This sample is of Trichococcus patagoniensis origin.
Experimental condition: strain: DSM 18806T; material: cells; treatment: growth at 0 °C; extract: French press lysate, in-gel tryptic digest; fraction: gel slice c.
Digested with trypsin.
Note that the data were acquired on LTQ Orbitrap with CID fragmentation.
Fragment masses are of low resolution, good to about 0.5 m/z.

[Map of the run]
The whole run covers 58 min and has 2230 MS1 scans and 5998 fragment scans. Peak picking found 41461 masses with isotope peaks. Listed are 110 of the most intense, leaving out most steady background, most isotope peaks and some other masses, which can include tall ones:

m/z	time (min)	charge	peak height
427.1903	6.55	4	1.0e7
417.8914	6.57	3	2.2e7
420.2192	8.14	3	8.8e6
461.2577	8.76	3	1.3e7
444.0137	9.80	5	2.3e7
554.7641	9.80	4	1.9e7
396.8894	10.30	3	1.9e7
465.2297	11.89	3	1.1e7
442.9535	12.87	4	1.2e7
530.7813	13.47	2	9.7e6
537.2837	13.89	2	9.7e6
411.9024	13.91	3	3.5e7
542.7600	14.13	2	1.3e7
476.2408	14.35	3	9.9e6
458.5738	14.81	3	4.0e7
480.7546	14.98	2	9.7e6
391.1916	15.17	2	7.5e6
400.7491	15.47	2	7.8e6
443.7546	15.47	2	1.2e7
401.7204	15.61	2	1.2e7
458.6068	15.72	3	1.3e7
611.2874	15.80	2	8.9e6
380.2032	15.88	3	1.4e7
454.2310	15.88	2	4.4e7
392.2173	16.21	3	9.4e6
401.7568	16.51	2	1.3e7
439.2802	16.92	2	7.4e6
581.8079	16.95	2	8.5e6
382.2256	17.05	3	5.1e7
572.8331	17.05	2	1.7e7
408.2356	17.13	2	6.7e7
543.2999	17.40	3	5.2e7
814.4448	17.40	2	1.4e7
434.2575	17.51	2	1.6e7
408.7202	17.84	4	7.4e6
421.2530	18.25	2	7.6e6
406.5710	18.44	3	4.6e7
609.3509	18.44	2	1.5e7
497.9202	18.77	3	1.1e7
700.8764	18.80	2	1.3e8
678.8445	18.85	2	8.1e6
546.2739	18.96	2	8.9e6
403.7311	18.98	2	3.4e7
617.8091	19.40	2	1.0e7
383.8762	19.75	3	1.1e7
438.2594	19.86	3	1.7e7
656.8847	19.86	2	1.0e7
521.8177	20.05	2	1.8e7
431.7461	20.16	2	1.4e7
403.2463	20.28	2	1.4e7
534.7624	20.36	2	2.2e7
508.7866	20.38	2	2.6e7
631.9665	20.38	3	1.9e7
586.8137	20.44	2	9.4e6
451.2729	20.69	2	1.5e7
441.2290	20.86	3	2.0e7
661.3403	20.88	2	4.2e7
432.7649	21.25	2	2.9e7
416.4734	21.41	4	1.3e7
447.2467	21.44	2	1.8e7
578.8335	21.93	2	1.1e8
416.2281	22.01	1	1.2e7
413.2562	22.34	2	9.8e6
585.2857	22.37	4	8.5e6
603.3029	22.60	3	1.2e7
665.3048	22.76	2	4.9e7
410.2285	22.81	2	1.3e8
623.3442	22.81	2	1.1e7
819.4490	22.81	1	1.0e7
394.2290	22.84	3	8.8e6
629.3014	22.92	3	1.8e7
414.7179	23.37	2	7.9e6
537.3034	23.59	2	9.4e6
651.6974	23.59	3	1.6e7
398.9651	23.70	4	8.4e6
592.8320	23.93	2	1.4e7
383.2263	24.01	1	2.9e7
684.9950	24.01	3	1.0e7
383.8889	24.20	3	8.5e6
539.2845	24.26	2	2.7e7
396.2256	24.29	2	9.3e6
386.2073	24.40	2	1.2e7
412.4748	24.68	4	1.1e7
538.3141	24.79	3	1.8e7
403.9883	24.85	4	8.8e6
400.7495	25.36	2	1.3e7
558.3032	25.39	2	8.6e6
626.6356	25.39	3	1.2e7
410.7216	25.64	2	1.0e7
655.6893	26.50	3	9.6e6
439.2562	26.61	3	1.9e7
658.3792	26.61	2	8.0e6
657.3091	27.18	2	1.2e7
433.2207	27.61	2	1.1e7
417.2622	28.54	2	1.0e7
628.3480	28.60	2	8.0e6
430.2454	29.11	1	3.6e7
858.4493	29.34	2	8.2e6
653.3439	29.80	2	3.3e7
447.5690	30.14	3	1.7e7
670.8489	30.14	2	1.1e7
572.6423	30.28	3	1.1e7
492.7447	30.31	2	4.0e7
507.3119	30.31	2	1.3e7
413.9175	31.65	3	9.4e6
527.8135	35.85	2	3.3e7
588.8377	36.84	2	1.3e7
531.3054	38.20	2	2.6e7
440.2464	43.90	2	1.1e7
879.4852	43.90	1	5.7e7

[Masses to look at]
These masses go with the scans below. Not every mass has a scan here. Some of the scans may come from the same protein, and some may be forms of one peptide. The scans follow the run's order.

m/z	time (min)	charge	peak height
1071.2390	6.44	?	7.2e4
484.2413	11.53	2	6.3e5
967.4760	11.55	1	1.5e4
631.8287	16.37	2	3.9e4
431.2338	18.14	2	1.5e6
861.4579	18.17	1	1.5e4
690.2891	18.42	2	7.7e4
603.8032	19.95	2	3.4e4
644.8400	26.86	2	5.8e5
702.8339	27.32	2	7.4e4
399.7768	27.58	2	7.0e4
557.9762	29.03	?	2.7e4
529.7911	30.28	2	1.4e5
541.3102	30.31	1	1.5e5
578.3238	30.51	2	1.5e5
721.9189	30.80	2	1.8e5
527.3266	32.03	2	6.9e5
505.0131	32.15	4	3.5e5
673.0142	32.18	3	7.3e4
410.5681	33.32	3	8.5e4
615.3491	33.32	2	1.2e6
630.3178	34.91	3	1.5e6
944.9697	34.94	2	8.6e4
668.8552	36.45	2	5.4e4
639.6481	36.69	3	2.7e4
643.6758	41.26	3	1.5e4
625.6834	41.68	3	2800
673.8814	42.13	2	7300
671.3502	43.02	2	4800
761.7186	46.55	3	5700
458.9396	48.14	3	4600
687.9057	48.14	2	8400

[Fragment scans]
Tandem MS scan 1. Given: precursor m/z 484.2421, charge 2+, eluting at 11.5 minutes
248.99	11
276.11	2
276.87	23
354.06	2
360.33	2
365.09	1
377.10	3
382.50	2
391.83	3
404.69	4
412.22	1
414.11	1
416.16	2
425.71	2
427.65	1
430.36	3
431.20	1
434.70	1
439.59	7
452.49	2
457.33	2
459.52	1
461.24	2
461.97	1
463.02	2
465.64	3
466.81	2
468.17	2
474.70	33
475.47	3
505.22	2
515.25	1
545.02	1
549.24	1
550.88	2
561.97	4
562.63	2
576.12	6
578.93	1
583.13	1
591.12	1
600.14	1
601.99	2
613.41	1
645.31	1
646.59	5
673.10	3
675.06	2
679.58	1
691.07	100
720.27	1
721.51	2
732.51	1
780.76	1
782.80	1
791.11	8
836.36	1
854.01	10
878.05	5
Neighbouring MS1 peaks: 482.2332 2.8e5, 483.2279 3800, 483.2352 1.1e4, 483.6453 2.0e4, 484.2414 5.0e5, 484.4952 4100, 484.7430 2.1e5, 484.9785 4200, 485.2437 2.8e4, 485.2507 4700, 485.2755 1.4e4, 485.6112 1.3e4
Candidates, best first:
- IYDAKEASA, probability 0.99
Source protein: Glycosyltransferase involved in cell wall biosynthesis (C8U37_102146, A0A2T5IQE9)
Fragment ions: a2 at 248.99, b2 at 276.87, y4 at 377.10, b3 at 391.83, y5 at 505.22, y6 at 576.12, y7-18 at 673.10, y7 at 691.07, b7 at 791.11, y8 at 854.01, b8 at 878.05

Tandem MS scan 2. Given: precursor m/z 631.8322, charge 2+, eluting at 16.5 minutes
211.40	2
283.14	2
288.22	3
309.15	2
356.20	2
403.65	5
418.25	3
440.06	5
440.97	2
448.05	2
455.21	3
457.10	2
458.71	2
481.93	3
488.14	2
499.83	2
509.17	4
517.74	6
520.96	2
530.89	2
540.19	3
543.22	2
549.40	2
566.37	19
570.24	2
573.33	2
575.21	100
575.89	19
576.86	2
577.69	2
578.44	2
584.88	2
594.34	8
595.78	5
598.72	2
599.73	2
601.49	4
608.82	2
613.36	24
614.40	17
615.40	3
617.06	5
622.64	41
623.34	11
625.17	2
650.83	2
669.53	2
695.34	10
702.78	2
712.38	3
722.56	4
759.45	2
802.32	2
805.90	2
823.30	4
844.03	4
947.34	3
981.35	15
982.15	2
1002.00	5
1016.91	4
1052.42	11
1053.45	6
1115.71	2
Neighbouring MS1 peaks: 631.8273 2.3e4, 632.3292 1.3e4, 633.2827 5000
Candidates, best first:
- IPAGTQTGTNFR, probability 0.98
Source protein: Chaperone protein DnaJ (dnaJ, A0A2T5ILN7)
Fragment ions: y3-18 at 418.25, b5 at 440.06, b5+i at 440.97, a6 at 540.19, y11-18^2 at 566.37, y11^2 at 575.21, y5 at 594.34, precursor-18^2 at 622.64, y6 at 695.34, y7 at 823.30, y9 at 981.35, y9+i at 982.15, y10 at 1052.42, y10+i at 1053.45

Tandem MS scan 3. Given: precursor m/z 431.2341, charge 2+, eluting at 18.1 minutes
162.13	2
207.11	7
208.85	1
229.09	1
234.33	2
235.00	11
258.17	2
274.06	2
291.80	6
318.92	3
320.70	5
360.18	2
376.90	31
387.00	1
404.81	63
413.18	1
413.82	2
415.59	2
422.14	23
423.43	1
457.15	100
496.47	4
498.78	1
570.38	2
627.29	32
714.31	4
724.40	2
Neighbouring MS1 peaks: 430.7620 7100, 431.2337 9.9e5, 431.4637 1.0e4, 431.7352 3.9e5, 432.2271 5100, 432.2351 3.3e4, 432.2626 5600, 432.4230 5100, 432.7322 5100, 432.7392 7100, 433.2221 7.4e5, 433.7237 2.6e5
Candidates, best first:
- FSGLPANR, probability 0.99
Source protein: L-lactate dehydrogenase (ldh, A0A2T5IPC0)
Fragment ions: a2 at 207.11, b2 at 235.00, b3-18 at 274.06, y3 at 360.18, precursor-18^2 at 422.14, y4 at 457.15, y5 at 570.38, y6 at 627.29, y7 at 714.31

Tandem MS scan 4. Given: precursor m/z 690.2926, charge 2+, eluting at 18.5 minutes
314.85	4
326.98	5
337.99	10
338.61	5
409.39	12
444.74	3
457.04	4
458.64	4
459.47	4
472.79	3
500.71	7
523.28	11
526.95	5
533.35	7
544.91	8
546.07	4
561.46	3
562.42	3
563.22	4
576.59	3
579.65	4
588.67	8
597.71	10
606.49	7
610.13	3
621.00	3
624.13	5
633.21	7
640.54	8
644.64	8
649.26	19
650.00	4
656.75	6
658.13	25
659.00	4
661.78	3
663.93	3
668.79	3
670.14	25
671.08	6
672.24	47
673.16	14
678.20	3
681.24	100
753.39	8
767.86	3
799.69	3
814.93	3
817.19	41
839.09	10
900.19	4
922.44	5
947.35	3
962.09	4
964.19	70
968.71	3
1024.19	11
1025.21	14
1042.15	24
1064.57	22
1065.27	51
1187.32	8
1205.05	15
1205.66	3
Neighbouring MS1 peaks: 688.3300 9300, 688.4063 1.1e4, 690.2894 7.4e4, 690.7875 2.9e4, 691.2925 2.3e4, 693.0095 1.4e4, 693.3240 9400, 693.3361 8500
Candidates, best first:
- GGAETFM[Oxidation]M[Oxidation]NAYR, probability 0.99
Source protein: Glycosyltransferase involved in cell wall biosynthesis (C8U37_102146, A0A2T5IQE9)
Fragment ions: b4 at 314.85, y2 at 337.99, y6^2 or y3 at 409.39, y4 at 523.28, b6 at 563.22, y9^2 at 597.71, y5 at 670.14, y5+i at 671.08, precursor-18^2 at 681.24, y6 at 817.19, b8-18 at 839.09, y7 at 964.19, b10-18 at 1024.19, b10-17 at 1025.21, b10 at 1042.15, y8 at 1065.27, b11-18 at 1187.32

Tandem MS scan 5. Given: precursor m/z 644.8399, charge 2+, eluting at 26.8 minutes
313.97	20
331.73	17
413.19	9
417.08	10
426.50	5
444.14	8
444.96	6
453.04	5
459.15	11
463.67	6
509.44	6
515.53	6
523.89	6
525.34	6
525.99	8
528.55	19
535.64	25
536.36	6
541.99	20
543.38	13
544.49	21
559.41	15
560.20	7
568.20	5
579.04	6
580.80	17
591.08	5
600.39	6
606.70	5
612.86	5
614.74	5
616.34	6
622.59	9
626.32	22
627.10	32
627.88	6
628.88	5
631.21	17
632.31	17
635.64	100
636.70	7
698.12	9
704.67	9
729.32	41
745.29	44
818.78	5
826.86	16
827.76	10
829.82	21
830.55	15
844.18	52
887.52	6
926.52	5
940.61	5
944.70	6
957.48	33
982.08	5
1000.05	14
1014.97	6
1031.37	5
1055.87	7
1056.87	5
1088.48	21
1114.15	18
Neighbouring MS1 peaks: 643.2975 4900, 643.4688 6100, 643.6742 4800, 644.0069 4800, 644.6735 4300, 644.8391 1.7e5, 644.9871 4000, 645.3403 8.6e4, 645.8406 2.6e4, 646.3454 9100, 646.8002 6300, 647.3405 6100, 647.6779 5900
Candidates, best first:
- MTVIVNGDGLGGR, probability 0.99
Source protein: 33 kDa chaperonin (hslO, A0A2T5IPB4)
Fragment ions: b3-18 at 313.97, a4 at 417.08, y5 at 459.15, y7 at 631.21, precursor-18^2 at 635.64, b7-17 at 698.12, y8 at 745.29, b8 at 830.55, y9 at 844.18, b9 at 887.52, y10 at 957.48

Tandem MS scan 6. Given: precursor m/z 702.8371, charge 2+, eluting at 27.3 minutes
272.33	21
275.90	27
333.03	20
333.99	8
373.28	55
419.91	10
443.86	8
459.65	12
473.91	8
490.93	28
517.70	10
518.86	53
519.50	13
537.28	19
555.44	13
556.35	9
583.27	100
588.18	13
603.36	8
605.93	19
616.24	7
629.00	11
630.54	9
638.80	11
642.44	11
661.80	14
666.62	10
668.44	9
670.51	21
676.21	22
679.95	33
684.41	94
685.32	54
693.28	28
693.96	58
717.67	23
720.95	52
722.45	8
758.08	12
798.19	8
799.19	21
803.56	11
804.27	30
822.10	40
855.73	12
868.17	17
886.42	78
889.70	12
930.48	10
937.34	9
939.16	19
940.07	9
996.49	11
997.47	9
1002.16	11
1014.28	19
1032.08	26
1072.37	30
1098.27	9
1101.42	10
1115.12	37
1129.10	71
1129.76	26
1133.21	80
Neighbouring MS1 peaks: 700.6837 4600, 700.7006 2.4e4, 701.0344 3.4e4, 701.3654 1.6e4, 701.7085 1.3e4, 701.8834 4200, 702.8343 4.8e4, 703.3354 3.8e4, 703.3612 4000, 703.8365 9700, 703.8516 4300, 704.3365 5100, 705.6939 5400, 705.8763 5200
Candidates, best first:
- M[Oxidation]QGWSDTPLTPR, probability 0.99
Source protein: Putative phosphoglycerate mutase (C8U37_105174, A0A2T5IN77)
Fragment ions: b2 at 275.90, b3 at 333.03, y3 at 373.28, y8^2 at 443.86, a4 at 490.93, b4 at 518.86, y5 at 583.27, b5-18 at 588.18, b5 at 605.93, y6 at 684.41, y6+i at 685.32, precursor-18^2 at 693.96, b6 at 720.95, y7 at 799.19, b7 at 822.10, y8 at 886.42, b9-18 at 1014.28, b9 at 1032.08, y9 at 1072.37, y10 at 1129.10, b10 at 1133.21

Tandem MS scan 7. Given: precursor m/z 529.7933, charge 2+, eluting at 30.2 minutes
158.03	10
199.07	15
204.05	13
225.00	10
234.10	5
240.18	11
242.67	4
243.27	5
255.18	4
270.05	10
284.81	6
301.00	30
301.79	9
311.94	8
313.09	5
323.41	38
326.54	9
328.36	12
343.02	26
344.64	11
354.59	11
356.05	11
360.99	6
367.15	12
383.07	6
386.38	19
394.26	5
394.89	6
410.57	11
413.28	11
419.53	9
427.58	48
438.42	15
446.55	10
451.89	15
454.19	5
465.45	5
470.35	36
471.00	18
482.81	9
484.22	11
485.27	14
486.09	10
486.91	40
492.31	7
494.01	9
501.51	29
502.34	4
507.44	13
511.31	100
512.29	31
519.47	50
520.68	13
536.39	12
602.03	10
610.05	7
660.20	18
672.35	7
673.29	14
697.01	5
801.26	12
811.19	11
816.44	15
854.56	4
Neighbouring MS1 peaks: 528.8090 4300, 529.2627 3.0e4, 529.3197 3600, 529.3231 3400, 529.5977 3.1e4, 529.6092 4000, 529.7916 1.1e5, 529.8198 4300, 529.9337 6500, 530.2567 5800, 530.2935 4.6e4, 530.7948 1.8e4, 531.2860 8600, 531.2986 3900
Candidates, best first: not identified

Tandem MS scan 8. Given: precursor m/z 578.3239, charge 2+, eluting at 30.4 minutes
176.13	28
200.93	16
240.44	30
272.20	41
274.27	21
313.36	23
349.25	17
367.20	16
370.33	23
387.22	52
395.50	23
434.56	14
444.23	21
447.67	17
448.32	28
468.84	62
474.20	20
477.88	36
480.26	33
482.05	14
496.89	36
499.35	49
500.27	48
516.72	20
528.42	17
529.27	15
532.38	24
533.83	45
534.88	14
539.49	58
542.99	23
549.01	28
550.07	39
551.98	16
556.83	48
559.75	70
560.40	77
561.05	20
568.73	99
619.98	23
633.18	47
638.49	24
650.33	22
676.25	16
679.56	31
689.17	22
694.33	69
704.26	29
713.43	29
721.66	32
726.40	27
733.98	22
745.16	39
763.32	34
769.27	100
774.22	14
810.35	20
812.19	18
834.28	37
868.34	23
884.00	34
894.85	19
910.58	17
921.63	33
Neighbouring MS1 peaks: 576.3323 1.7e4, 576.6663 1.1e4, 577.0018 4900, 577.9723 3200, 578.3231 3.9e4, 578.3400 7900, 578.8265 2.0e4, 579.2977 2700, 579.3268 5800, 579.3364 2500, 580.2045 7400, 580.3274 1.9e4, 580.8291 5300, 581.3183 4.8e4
Candidates, best first:
- SIIEGVGLDPR, probability 0.95
Source protein: UDP-glucose 6-dehydrogenase (C8U37_10235, A0A2T5IQ34)
Fragment ions: y2 at 272.20, y3 at 387.22, y7 at 713.43

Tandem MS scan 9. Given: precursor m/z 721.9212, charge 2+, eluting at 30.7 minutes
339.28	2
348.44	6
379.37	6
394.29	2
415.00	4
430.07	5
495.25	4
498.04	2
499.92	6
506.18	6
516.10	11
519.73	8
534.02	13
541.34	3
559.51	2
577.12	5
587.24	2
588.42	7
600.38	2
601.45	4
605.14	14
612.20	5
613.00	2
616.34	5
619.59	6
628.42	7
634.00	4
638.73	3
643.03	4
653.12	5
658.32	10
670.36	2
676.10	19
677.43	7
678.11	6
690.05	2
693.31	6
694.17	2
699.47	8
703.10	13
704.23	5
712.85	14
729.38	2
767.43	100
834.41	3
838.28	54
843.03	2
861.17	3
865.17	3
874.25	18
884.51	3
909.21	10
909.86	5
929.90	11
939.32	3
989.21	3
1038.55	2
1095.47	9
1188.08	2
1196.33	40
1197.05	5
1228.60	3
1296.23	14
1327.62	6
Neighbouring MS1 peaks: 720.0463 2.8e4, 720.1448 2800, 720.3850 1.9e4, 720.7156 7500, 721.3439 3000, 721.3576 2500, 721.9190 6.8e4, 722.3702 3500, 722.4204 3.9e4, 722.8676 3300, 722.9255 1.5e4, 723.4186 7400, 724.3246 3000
Candidates, best first:
- FVTGEAAPTPLIVK, probability 0.99
Source protein: 23S rRNA (Cytosine1962-C5)-methyltransferase (C8U37_106115, A0A2T5IMC5)
Fragment ions: a5 at 506.18, b5-18 at 516.10, y10^2 at 519.73, b5 at 534.02, a6 at 577.12, b6-18 at 587.24, b6 at 605.14, b7-18 at 658.32, y6 at 670.36, b7 at 676.10, precursor-18^2 at 712.85, y7 at 767.43, y8 at 838.28, b9 at 874.25, y9 at 909.21, y10 at 1038.55, y11 at 1095.47, y12 at 1196.33

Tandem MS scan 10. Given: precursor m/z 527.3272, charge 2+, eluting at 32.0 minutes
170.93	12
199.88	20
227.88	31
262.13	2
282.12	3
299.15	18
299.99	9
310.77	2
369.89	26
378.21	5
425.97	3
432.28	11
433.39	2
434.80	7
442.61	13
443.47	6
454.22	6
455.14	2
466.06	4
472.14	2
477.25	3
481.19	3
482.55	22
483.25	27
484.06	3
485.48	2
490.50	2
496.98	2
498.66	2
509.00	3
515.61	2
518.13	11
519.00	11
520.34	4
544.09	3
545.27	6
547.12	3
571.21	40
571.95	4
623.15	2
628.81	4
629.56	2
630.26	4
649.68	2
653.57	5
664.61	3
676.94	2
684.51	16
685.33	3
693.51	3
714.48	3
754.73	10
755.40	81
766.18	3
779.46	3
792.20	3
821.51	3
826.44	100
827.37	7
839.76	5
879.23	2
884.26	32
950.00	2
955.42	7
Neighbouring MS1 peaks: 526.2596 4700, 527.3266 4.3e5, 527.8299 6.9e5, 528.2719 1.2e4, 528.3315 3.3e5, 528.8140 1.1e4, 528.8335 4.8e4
Candidates, best first:
- NIAAIPLVSR, probability 0.99
Source protein: 33 kDa chaperonin (hslO, A0A2T5IPB4)
Fragment ions: a2 at 199.88, b2 at 227.88, y2 at 262.13, b3-17 at 282.12, b3 at 299.15, b5 at 483.25, b5+i at 484.06, precursor-18^2 at 518.13, y5 at 571.21, y6 at 684.51, y6+i at 685.33, b7 at 693.51, y7 at 755.40, y8 at 826.44, y8+i at 827.37

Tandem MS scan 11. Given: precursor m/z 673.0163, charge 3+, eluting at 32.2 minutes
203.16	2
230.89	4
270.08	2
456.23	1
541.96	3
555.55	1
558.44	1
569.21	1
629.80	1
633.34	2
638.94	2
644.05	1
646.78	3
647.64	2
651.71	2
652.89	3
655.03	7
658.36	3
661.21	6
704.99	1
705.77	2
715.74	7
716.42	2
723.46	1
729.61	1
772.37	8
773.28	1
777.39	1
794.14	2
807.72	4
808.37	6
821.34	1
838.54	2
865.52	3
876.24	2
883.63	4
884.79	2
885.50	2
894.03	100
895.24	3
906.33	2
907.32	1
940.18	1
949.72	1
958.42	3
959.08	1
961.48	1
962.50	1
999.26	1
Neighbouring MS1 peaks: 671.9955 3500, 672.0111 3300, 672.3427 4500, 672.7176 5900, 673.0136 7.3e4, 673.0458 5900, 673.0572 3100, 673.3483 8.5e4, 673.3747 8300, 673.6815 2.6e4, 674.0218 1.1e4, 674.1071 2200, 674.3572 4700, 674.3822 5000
Candidates, best first:
- TEGDAIDLSHALAYTSPKK, probability 0.99
Source protein: L-lactate dehydrogenase (ldh, A0A2T5IPC0)
Fragment ions: a2 at 203.16, b13-18^2 at 638.94, y12^2 at 658.36, y13^2 at 715.74, y14^2 at 772.37, y16^2 at 865.52, y17^2 at 894.03, y18^2 at 958.42

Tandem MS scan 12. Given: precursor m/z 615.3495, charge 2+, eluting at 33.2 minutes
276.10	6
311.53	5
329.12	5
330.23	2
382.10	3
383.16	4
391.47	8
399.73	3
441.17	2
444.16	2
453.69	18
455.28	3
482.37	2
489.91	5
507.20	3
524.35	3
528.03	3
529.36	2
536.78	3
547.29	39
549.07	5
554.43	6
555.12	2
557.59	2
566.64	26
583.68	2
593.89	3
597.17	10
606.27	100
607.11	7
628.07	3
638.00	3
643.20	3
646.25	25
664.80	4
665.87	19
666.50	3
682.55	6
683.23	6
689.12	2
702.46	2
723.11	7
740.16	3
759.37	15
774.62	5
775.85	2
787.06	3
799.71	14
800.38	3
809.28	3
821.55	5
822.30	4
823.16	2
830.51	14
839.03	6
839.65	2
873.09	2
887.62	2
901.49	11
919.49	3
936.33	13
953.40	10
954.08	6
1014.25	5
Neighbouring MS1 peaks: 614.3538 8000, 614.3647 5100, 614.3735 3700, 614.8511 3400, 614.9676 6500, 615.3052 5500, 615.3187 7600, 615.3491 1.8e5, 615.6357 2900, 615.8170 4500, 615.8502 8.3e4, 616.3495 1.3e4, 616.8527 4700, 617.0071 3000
Candidates, best first:
- QSIAALVGVDTR, probability 0.99
Source protein: L-lactate dehydrogenase (ldh, A0A2T5IPC0)
Fragment ions: y2 at 276.10, b3 at 329.12, b4-18 at 382.10, b4-17 at 383.16, y5 at 547.29, precursor-18^2 at 606.27, y6 at 646.25, b7 at 683.23, y7 at 759.37, b9-18 at 821.55, y8 at 830.51, y9 at 901.49, b10-18 at 936.33

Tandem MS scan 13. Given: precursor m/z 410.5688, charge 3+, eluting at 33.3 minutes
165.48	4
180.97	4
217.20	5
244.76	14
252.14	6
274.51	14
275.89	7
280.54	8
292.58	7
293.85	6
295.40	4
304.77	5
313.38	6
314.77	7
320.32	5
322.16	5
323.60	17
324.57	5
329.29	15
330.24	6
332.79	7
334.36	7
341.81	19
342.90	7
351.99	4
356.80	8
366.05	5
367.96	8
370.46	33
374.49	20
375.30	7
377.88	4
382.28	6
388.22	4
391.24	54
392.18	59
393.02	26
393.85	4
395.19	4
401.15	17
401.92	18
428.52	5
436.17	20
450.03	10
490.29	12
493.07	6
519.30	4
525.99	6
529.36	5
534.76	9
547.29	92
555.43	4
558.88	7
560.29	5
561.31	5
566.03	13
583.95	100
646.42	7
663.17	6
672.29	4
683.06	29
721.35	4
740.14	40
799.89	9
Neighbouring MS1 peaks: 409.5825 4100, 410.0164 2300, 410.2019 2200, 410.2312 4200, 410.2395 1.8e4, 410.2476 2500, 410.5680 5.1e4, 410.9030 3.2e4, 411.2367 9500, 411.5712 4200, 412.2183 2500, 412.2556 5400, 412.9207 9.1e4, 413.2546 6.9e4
Same neutral mass as scan 12, at another charge and at about the same time. The peaks in common include scan 12's b3, y5 and y6.
Candidates, best first:
- QSIAALVGVDTR, probability 0.99
Source protein: L-lactate dehydrogenase (ldh, A0A2T5IPC0)
Fragment ions: y6^2 at 323.60, b3 at 329.29, b8^2 at 370.46, y3 at 391.24, y4 at 490.29, y5 at 547.29, y6 at 646.42

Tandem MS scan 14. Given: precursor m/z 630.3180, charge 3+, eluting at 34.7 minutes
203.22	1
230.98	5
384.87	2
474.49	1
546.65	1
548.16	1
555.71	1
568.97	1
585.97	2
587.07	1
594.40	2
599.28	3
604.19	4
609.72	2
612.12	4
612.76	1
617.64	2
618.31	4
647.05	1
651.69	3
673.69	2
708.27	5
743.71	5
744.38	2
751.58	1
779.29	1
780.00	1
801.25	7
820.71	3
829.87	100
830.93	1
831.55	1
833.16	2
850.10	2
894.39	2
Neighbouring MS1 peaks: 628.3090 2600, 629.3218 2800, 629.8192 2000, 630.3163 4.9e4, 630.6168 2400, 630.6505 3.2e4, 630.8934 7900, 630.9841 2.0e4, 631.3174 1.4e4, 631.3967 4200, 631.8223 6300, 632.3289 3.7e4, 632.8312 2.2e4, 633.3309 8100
Relative to scan 11, this peptide measures about 128.09 Da lighter. Shifted by that mass, divided by the ion's charge: that scan's y12^2 to 594.40 (y11^2 here), y13^2 to 651.69 (y12^2 here), y14^2 to 708.27 (y13^2 here), y16^2 to 801.25 (y15^2 here), y17^2 to 829.87 (y16^2 here).
Candidates, best first:
- TEGDAIDLSHALAYTSPK, probability 0.99
Source protein: L-lactate dehydrogenase (ldh, A0A2T5IPC0)
Fragment ions: b2 at 230.98, y11^2 at 594.40, b12^2 at 612.12, y12^2 at 651.69, y13^2 at 708.27, y14^2 at 743.71, y15^2 at 801.25, y16-18^2 at 820.71, y16^2 at 829.87

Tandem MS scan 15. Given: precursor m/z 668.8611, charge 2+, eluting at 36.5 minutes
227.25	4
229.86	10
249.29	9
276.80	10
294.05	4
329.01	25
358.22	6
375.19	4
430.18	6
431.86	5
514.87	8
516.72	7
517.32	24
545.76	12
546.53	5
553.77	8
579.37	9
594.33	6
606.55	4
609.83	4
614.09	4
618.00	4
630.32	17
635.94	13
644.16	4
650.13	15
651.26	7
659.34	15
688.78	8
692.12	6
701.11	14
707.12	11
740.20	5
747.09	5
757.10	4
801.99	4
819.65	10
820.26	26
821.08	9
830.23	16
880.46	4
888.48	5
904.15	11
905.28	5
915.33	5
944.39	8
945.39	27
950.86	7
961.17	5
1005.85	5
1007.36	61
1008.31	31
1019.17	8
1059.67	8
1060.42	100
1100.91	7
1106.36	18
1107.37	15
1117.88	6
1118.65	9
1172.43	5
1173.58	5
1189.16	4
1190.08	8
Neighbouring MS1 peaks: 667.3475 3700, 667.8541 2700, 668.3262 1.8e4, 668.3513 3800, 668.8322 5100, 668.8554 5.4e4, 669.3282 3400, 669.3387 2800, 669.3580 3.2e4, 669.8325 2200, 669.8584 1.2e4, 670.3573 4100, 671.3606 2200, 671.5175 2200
Candidates, best first:
- YLDDEAISVLAK, probability 0.90
Source protein: Calcineurin-like phosphoesterase domain-containing protein (C8U37_11042, A0A2T5IJX7)
Fragment ions: b2 at 276.80, y4 at 430.18, y5 at 517.32, b5-18 at 618.00, y6 at 630.32, b5 at 635.94, y7 at 701.11, b6 at 707.12, b7 at 820.26, b7+i at 821.08, y8 at 830.23, y9 at 945.39, y10 at 1060.42, b11-18 at 1172.43

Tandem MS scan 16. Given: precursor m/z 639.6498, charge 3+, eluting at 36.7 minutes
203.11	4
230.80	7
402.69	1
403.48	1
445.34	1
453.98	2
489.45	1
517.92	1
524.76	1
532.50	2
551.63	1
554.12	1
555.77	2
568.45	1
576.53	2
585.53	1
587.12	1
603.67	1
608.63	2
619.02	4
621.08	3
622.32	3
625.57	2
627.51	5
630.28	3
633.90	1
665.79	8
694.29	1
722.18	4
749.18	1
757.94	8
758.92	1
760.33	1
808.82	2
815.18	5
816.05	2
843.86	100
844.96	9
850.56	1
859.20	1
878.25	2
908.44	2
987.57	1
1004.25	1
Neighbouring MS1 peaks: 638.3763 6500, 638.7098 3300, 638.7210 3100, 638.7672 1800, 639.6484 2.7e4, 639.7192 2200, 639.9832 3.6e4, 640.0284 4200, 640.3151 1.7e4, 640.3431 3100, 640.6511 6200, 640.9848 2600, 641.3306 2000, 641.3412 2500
Candidates, best first:
- TEGDAIDLSHALAYTS[Formyl]PK, probability 0.45
- TEGDAIDLSHALAYT[Formyl]SPK, probability 0.30
- TEGDAIDLS[Formyl]HALAYTSPK, probability 0.10
Source protein: L-lactate dehydrogenase (ldh, A0A2T5IPC0)
Fragment ions (first sequence): a2 at 203.11, y11^2 at 608.63, y12^2 at 665.79, y13^2 at 722.18, y14^2 at 757.94, b8 at 815.18, b8+i at 816.05, y16^2 at 843.86

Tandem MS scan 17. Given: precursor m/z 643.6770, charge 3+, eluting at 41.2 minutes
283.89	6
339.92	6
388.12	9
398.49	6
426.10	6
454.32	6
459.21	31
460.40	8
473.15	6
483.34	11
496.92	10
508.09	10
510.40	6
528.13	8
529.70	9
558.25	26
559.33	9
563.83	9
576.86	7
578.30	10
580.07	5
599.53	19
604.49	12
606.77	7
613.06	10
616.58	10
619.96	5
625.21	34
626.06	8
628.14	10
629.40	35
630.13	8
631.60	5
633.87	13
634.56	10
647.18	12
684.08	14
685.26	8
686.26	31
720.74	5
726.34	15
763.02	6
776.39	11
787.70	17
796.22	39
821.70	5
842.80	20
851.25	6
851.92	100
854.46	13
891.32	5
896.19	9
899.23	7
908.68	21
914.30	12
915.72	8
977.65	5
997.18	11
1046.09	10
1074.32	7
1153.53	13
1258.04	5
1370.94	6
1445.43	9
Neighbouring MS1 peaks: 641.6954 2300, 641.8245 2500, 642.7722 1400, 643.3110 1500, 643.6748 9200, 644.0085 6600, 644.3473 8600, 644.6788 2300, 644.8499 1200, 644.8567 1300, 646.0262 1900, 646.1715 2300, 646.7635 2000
Candidates, best first:
- ILETFHLPSDFAVPAGSK, probability 0.99
Source protein: 23S rRNA (Cytosine1962-C5)-methyltransferase (C8U37_106115, A0A2T5IMC5)
Fragment ions: y5 at 459.21, y5+i at 460.40, y11-17^2 or y11-18^2 at 529.70, y6 at 558.25, y6+i at 559.33, y7 at 629.40, b12^2 at 686.26, y8 at 776.39, y15^2 at 787.70, y16^2 at 851.92, b7 at 854.46, y9 at 891.32, y17^2 at 908.68, b10 at 1153.53

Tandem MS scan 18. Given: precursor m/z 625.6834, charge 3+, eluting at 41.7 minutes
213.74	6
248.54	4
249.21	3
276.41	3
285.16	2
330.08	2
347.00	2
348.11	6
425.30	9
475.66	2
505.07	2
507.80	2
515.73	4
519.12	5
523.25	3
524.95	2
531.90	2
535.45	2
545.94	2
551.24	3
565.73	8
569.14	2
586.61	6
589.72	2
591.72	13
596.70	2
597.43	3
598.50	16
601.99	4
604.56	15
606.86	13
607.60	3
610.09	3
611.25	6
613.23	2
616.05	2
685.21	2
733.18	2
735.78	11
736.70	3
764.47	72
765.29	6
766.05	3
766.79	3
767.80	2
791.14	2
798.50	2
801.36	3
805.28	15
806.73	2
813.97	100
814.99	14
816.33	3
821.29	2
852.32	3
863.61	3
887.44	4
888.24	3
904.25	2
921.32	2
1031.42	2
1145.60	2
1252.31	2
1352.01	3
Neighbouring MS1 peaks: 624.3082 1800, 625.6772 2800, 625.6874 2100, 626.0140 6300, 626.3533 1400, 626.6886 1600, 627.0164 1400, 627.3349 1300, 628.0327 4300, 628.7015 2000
Candidates, best first:
- TM[Oxidation]VGTLLLAAAGLKNEEK, probability 0.99
Source protein: 33 kDa chaperonin (hslO, A0A2T5IPB4)
Fragment ions: b2 at 249.21, b3 at 348.11, y10^2 at 515.73, y4 at 519.12, b15^2 or y14^2 at 735.78, y15^2 at 764.47, y16-18^2 or y16-17^2 at 805.28, y16^2 at 813.97, y17^2 at 887.44

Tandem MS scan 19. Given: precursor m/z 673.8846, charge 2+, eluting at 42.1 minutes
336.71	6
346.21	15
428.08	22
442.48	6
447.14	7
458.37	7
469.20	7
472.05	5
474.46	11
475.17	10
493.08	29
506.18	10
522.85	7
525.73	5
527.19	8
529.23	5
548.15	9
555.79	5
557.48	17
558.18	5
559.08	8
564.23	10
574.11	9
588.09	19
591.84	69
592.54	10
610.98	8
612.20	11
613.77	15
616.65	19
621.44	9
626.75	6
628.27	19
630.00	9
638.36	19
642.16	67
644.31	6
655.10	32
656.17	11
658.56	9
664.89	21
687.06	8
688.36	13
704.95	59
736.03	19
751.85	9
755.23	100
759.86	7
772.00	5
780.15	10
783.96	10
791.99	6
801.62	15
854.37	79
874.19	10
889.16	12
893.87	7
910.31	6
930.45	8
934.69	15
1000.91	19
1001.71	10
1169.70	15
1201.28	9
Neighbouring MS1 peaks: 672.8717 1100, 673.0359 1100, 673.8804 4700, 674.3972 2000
Candidates, best first:
- TDEFVLPSVIVK, probability 0.90
Source protein: 2,3-bisphosphoglycerate-independent phosphoglycerate mutase (gpmI, A0A2T5IN72)
Fragment ions: b4 at 493.08, y5-18 at 527.19, b5-18 at 574.11, b5 at 591.84, y6 at 642.16, precursor-18^2 at 664.89, b6-18 at 687.06, b6 at 704.95, y7 at 755.23, y8 at 854.37, b8 at 889.16

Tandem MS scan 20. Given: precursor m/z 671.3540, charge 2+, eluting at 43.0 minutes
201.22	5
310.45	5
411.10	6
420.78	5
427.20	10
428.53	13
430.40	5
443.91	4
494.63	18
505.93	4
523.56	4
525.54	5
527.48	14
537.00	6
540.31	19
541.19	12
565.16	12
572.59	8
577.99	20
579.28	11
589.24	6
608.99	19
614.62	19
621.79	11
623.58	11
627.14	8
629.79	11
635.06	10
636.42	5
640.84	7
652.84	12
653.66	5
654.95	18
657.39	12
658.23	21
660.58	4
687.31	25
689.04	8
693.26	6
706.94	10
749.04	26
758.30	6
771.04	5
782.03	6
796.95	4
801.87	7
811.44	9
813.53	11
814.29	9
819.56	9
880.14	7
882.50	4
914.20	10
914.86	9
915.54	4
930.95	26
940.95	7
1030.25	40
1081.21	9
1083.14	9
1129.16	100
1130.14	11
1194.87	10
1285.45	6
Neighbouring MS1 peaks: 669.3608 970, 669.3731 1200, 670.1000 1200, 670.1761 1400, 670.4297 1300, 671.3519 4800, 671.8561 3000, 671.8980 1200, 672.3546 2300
Candidates, best first:
- VLVDDLFEYTK, probability 0.99
Source protein: histidine kinase (C8U37_1135, A0A2T5IIF0)
Fragment ions: y3 at 411.10, b4 at 427.20, y4 at 540.31, y9^2 at 565.16, y10^2 at 621.79, a6 at 627.14, b6 at 654.95, y5 at 687.31, y8 at 1030.25, y9 at 1129.16, y9+i at 1130.14

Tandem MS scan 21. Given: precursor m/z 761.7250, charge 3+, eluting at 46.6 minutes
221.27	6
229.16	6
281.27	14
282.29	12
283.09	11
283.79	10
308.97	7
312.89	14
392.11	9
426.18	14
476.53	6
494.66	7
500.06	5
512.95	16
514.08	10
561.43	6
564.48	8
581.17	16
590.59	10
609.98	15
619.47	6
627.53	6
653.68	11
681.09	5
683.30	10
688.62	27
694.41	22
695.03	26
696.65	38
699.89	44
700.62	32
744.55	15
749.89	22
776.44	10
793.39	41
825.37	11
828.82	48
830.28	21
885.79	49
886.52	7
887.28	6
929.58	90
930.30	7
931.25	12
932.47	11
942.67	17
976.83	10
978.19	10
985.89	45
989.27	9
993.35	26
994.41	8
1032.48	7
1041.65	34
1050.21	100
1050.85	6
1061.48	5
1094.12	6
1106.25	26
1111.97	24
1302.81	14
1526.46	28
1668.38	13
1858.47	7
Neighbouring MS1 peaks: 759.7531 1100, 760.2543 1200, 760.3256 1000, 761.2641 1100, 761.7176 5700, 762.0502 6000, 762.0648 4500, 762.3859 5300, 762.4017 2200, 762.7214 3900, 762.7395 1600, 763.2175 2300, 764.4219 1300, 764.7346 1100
Candidates, best first:
- AIQLSNAFTNEEWTLFDRK, probability 0.99
Source protein: 2,3-bisphosphoglycerate-independent phosphoglycerate mutase (gpmI, A0A2T5IN72)
Fragment ions: b4 at 426.18, b6 at 627.53, y17^3 at 700.62, y12^2 at 793.39, y13^2 at 828.82, y14^2 at 885.79, y15^2 at 929.58, y16^2 at 985.89, y17^2 at 1050.21

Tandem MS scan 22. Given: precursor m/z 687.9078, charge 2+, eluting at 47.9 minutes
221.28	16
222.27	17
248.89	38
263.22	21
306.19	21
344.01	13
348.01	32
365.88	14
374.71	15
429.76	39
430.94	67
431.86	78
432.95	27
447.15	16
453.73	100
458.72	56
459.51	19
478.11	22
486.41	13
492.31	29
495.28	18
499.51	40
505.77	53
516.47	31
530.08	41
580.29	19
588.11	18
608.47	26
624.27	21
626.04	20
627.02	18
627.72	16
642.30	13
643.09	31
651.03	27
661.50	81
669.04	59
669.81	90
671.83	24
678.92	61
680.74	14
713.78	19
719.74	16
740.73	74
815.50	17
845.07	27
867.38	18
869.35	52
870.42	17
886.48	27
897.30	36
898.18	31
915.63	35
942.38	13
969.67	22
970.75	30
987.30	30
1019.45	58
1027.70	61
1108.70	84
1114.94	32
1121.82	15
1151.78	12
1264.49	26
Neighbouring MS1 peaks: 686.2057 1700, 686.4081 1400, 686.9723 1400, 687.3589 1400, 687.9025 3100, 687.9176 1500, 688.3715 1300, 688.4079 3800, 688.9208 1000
Candidates, best first:
- TM[Oxidation]VGTLLLAAAGLK, probability 0.99
Source protein: 33 kDa chaperonin (hslO, A0A2T5IPB4)
Fragment ions: b2 at 248.89, b3 at 348.01, a5 at 478.11, y6 at 530.08, y7 at 643.09, precursor-18^2 at 678.92, y9 at 869.35, y9+i at 870.42, b10 at 987.30, y11 at 1027.70

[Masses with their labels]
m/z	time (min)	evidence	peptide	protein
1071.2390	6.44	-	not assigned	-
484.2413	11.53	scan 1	IYDAKEASA	Glycosyltransferase involved in cell wall biosynthesis (A0A2T5IQE9)
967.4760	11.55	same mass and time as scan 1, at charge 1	IYDAKEASA	Glycosyltransferase involved in cell wall biosynthesis (A0A2T5IQE9)
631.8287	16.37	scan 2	IPAGTQTGTNFR	dnaJ
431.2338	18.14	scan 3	FSGLPANR	ldh
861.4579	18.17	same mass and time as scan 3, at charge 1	FSGLPANR	ldh
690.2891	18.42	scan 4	GGAETFM[Oxidation]M[Oxidation]NAYR	Glycosyltransferase involved in cell wall biosynthesis (A0A2T5IQE9)
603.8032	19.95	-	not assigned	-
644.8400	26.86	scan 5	MTVIVNGDGLGGR	hslO
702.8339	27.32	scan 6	M[Oxidation]QGWSDTPLTPR	Putative phosphoglycerate mutase (A0A2T5IN77)
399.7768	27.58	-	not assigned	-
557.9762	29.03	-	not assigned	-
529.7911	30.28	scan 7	not assigned	-
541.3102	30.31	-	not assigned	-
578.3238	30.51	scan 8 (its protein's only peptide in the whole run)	SIIEGVGLDPR	UDP-glucose 6-dehydrogenase (A0A2T5IQ34) (rests on one peptide)
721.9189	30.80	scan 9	FVTGEAAPTPLIVK	23S rRNA (Cytosine1962-C5)-methyltransferase (A0A2T5IMC5)
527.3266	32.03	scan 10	NIAAIPLVSR	hslO
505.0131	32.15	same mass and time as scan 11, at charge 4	TEGDAIDLSHALAYTSPKK	ldh
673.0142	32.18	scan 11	TEGDAIDLSHALAYTSPKK	ldh
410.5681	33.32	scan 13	QSIAALVGVDTR	ldh
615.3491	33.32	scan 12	QSIAALVGVDTR	ldh
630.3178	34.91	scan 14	TEGDAIDLSHALAYTSPK	ldh
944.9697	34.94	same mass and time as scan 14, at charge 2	TEGDAIDLSHALAYTSPK	ldh
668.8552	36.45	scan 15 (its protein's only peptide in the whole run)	YLDDEAISVLAK	Calcineurin-like phosphoesterase domain-containing protein (A0A2T5IJX7) (rests on one peptide)
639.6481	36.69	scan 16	TEGDAIDLSHALAYTS[Formyl]PK (site uncertain)	ldh
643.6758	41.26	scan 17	ILETFHLPSDFAVPAGSK	23S rRNA (Cytosine1962-C5)-methyltransferase (A0A2T5IMC5)
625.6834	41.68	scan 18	TM[Oxidation]VGTLLLAAAGLKNEEK	hslO
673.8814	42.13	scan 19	TDEFVLPSVIVK	gpmI
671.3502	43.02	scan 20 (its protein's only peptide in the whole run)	VLVDDLFEYTK	histidine kinase (A0A2T5IIF0) (rests on one peptide)
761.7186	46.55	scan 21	AIQLSNAFTNEEWTLFDRK	gpmI
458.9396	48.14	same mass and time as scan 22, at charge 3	TM[Oxidation]VGTLLLAAAGLK	hslO
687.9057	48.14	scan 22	TM[Oxidation]VGTLLLAAAGLK	hslO

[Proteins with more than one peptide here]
- Scans 1 and 4: 2 peptides of Glycosyltransferase involved in cell wall biosynthesis (C8U37_102146, A0A2T5IQE9). These scans cover residues 17-28 and 360-368 of its 368 residues.
- Scans 3, 11, 12, 13, 14 and 16: 4 peptides of L-lactate dehydrogenase (ldh, A0A2T5IPC0). These scans cover residues 47-65, 138-145 and 160-171 of its 325 residues.
- Scans 5, 10, 18 and 22: 4 peptides of 33 kDa chaperonin (hslO, A0A2T5IPB4). These scans cover residues 46-76 and 196-205 of its 300 residues.
- Scans 9 and 17: 2 peptides of 23S rRNA (Cytosine1962-C5)-methyltransferase (C8U37_106115, A0A2T5IMC5). These scans cover residues 168-181 and 362-379 of its 394 residues.
- Scans 19 and 21: 2 peptides of 2,3-bisphosphoglycerate-independent phosphoglycerate mutase (gpmI, A0A2T5IN72). These scans cover residues 229-240 and 264-282 of its 510 residues.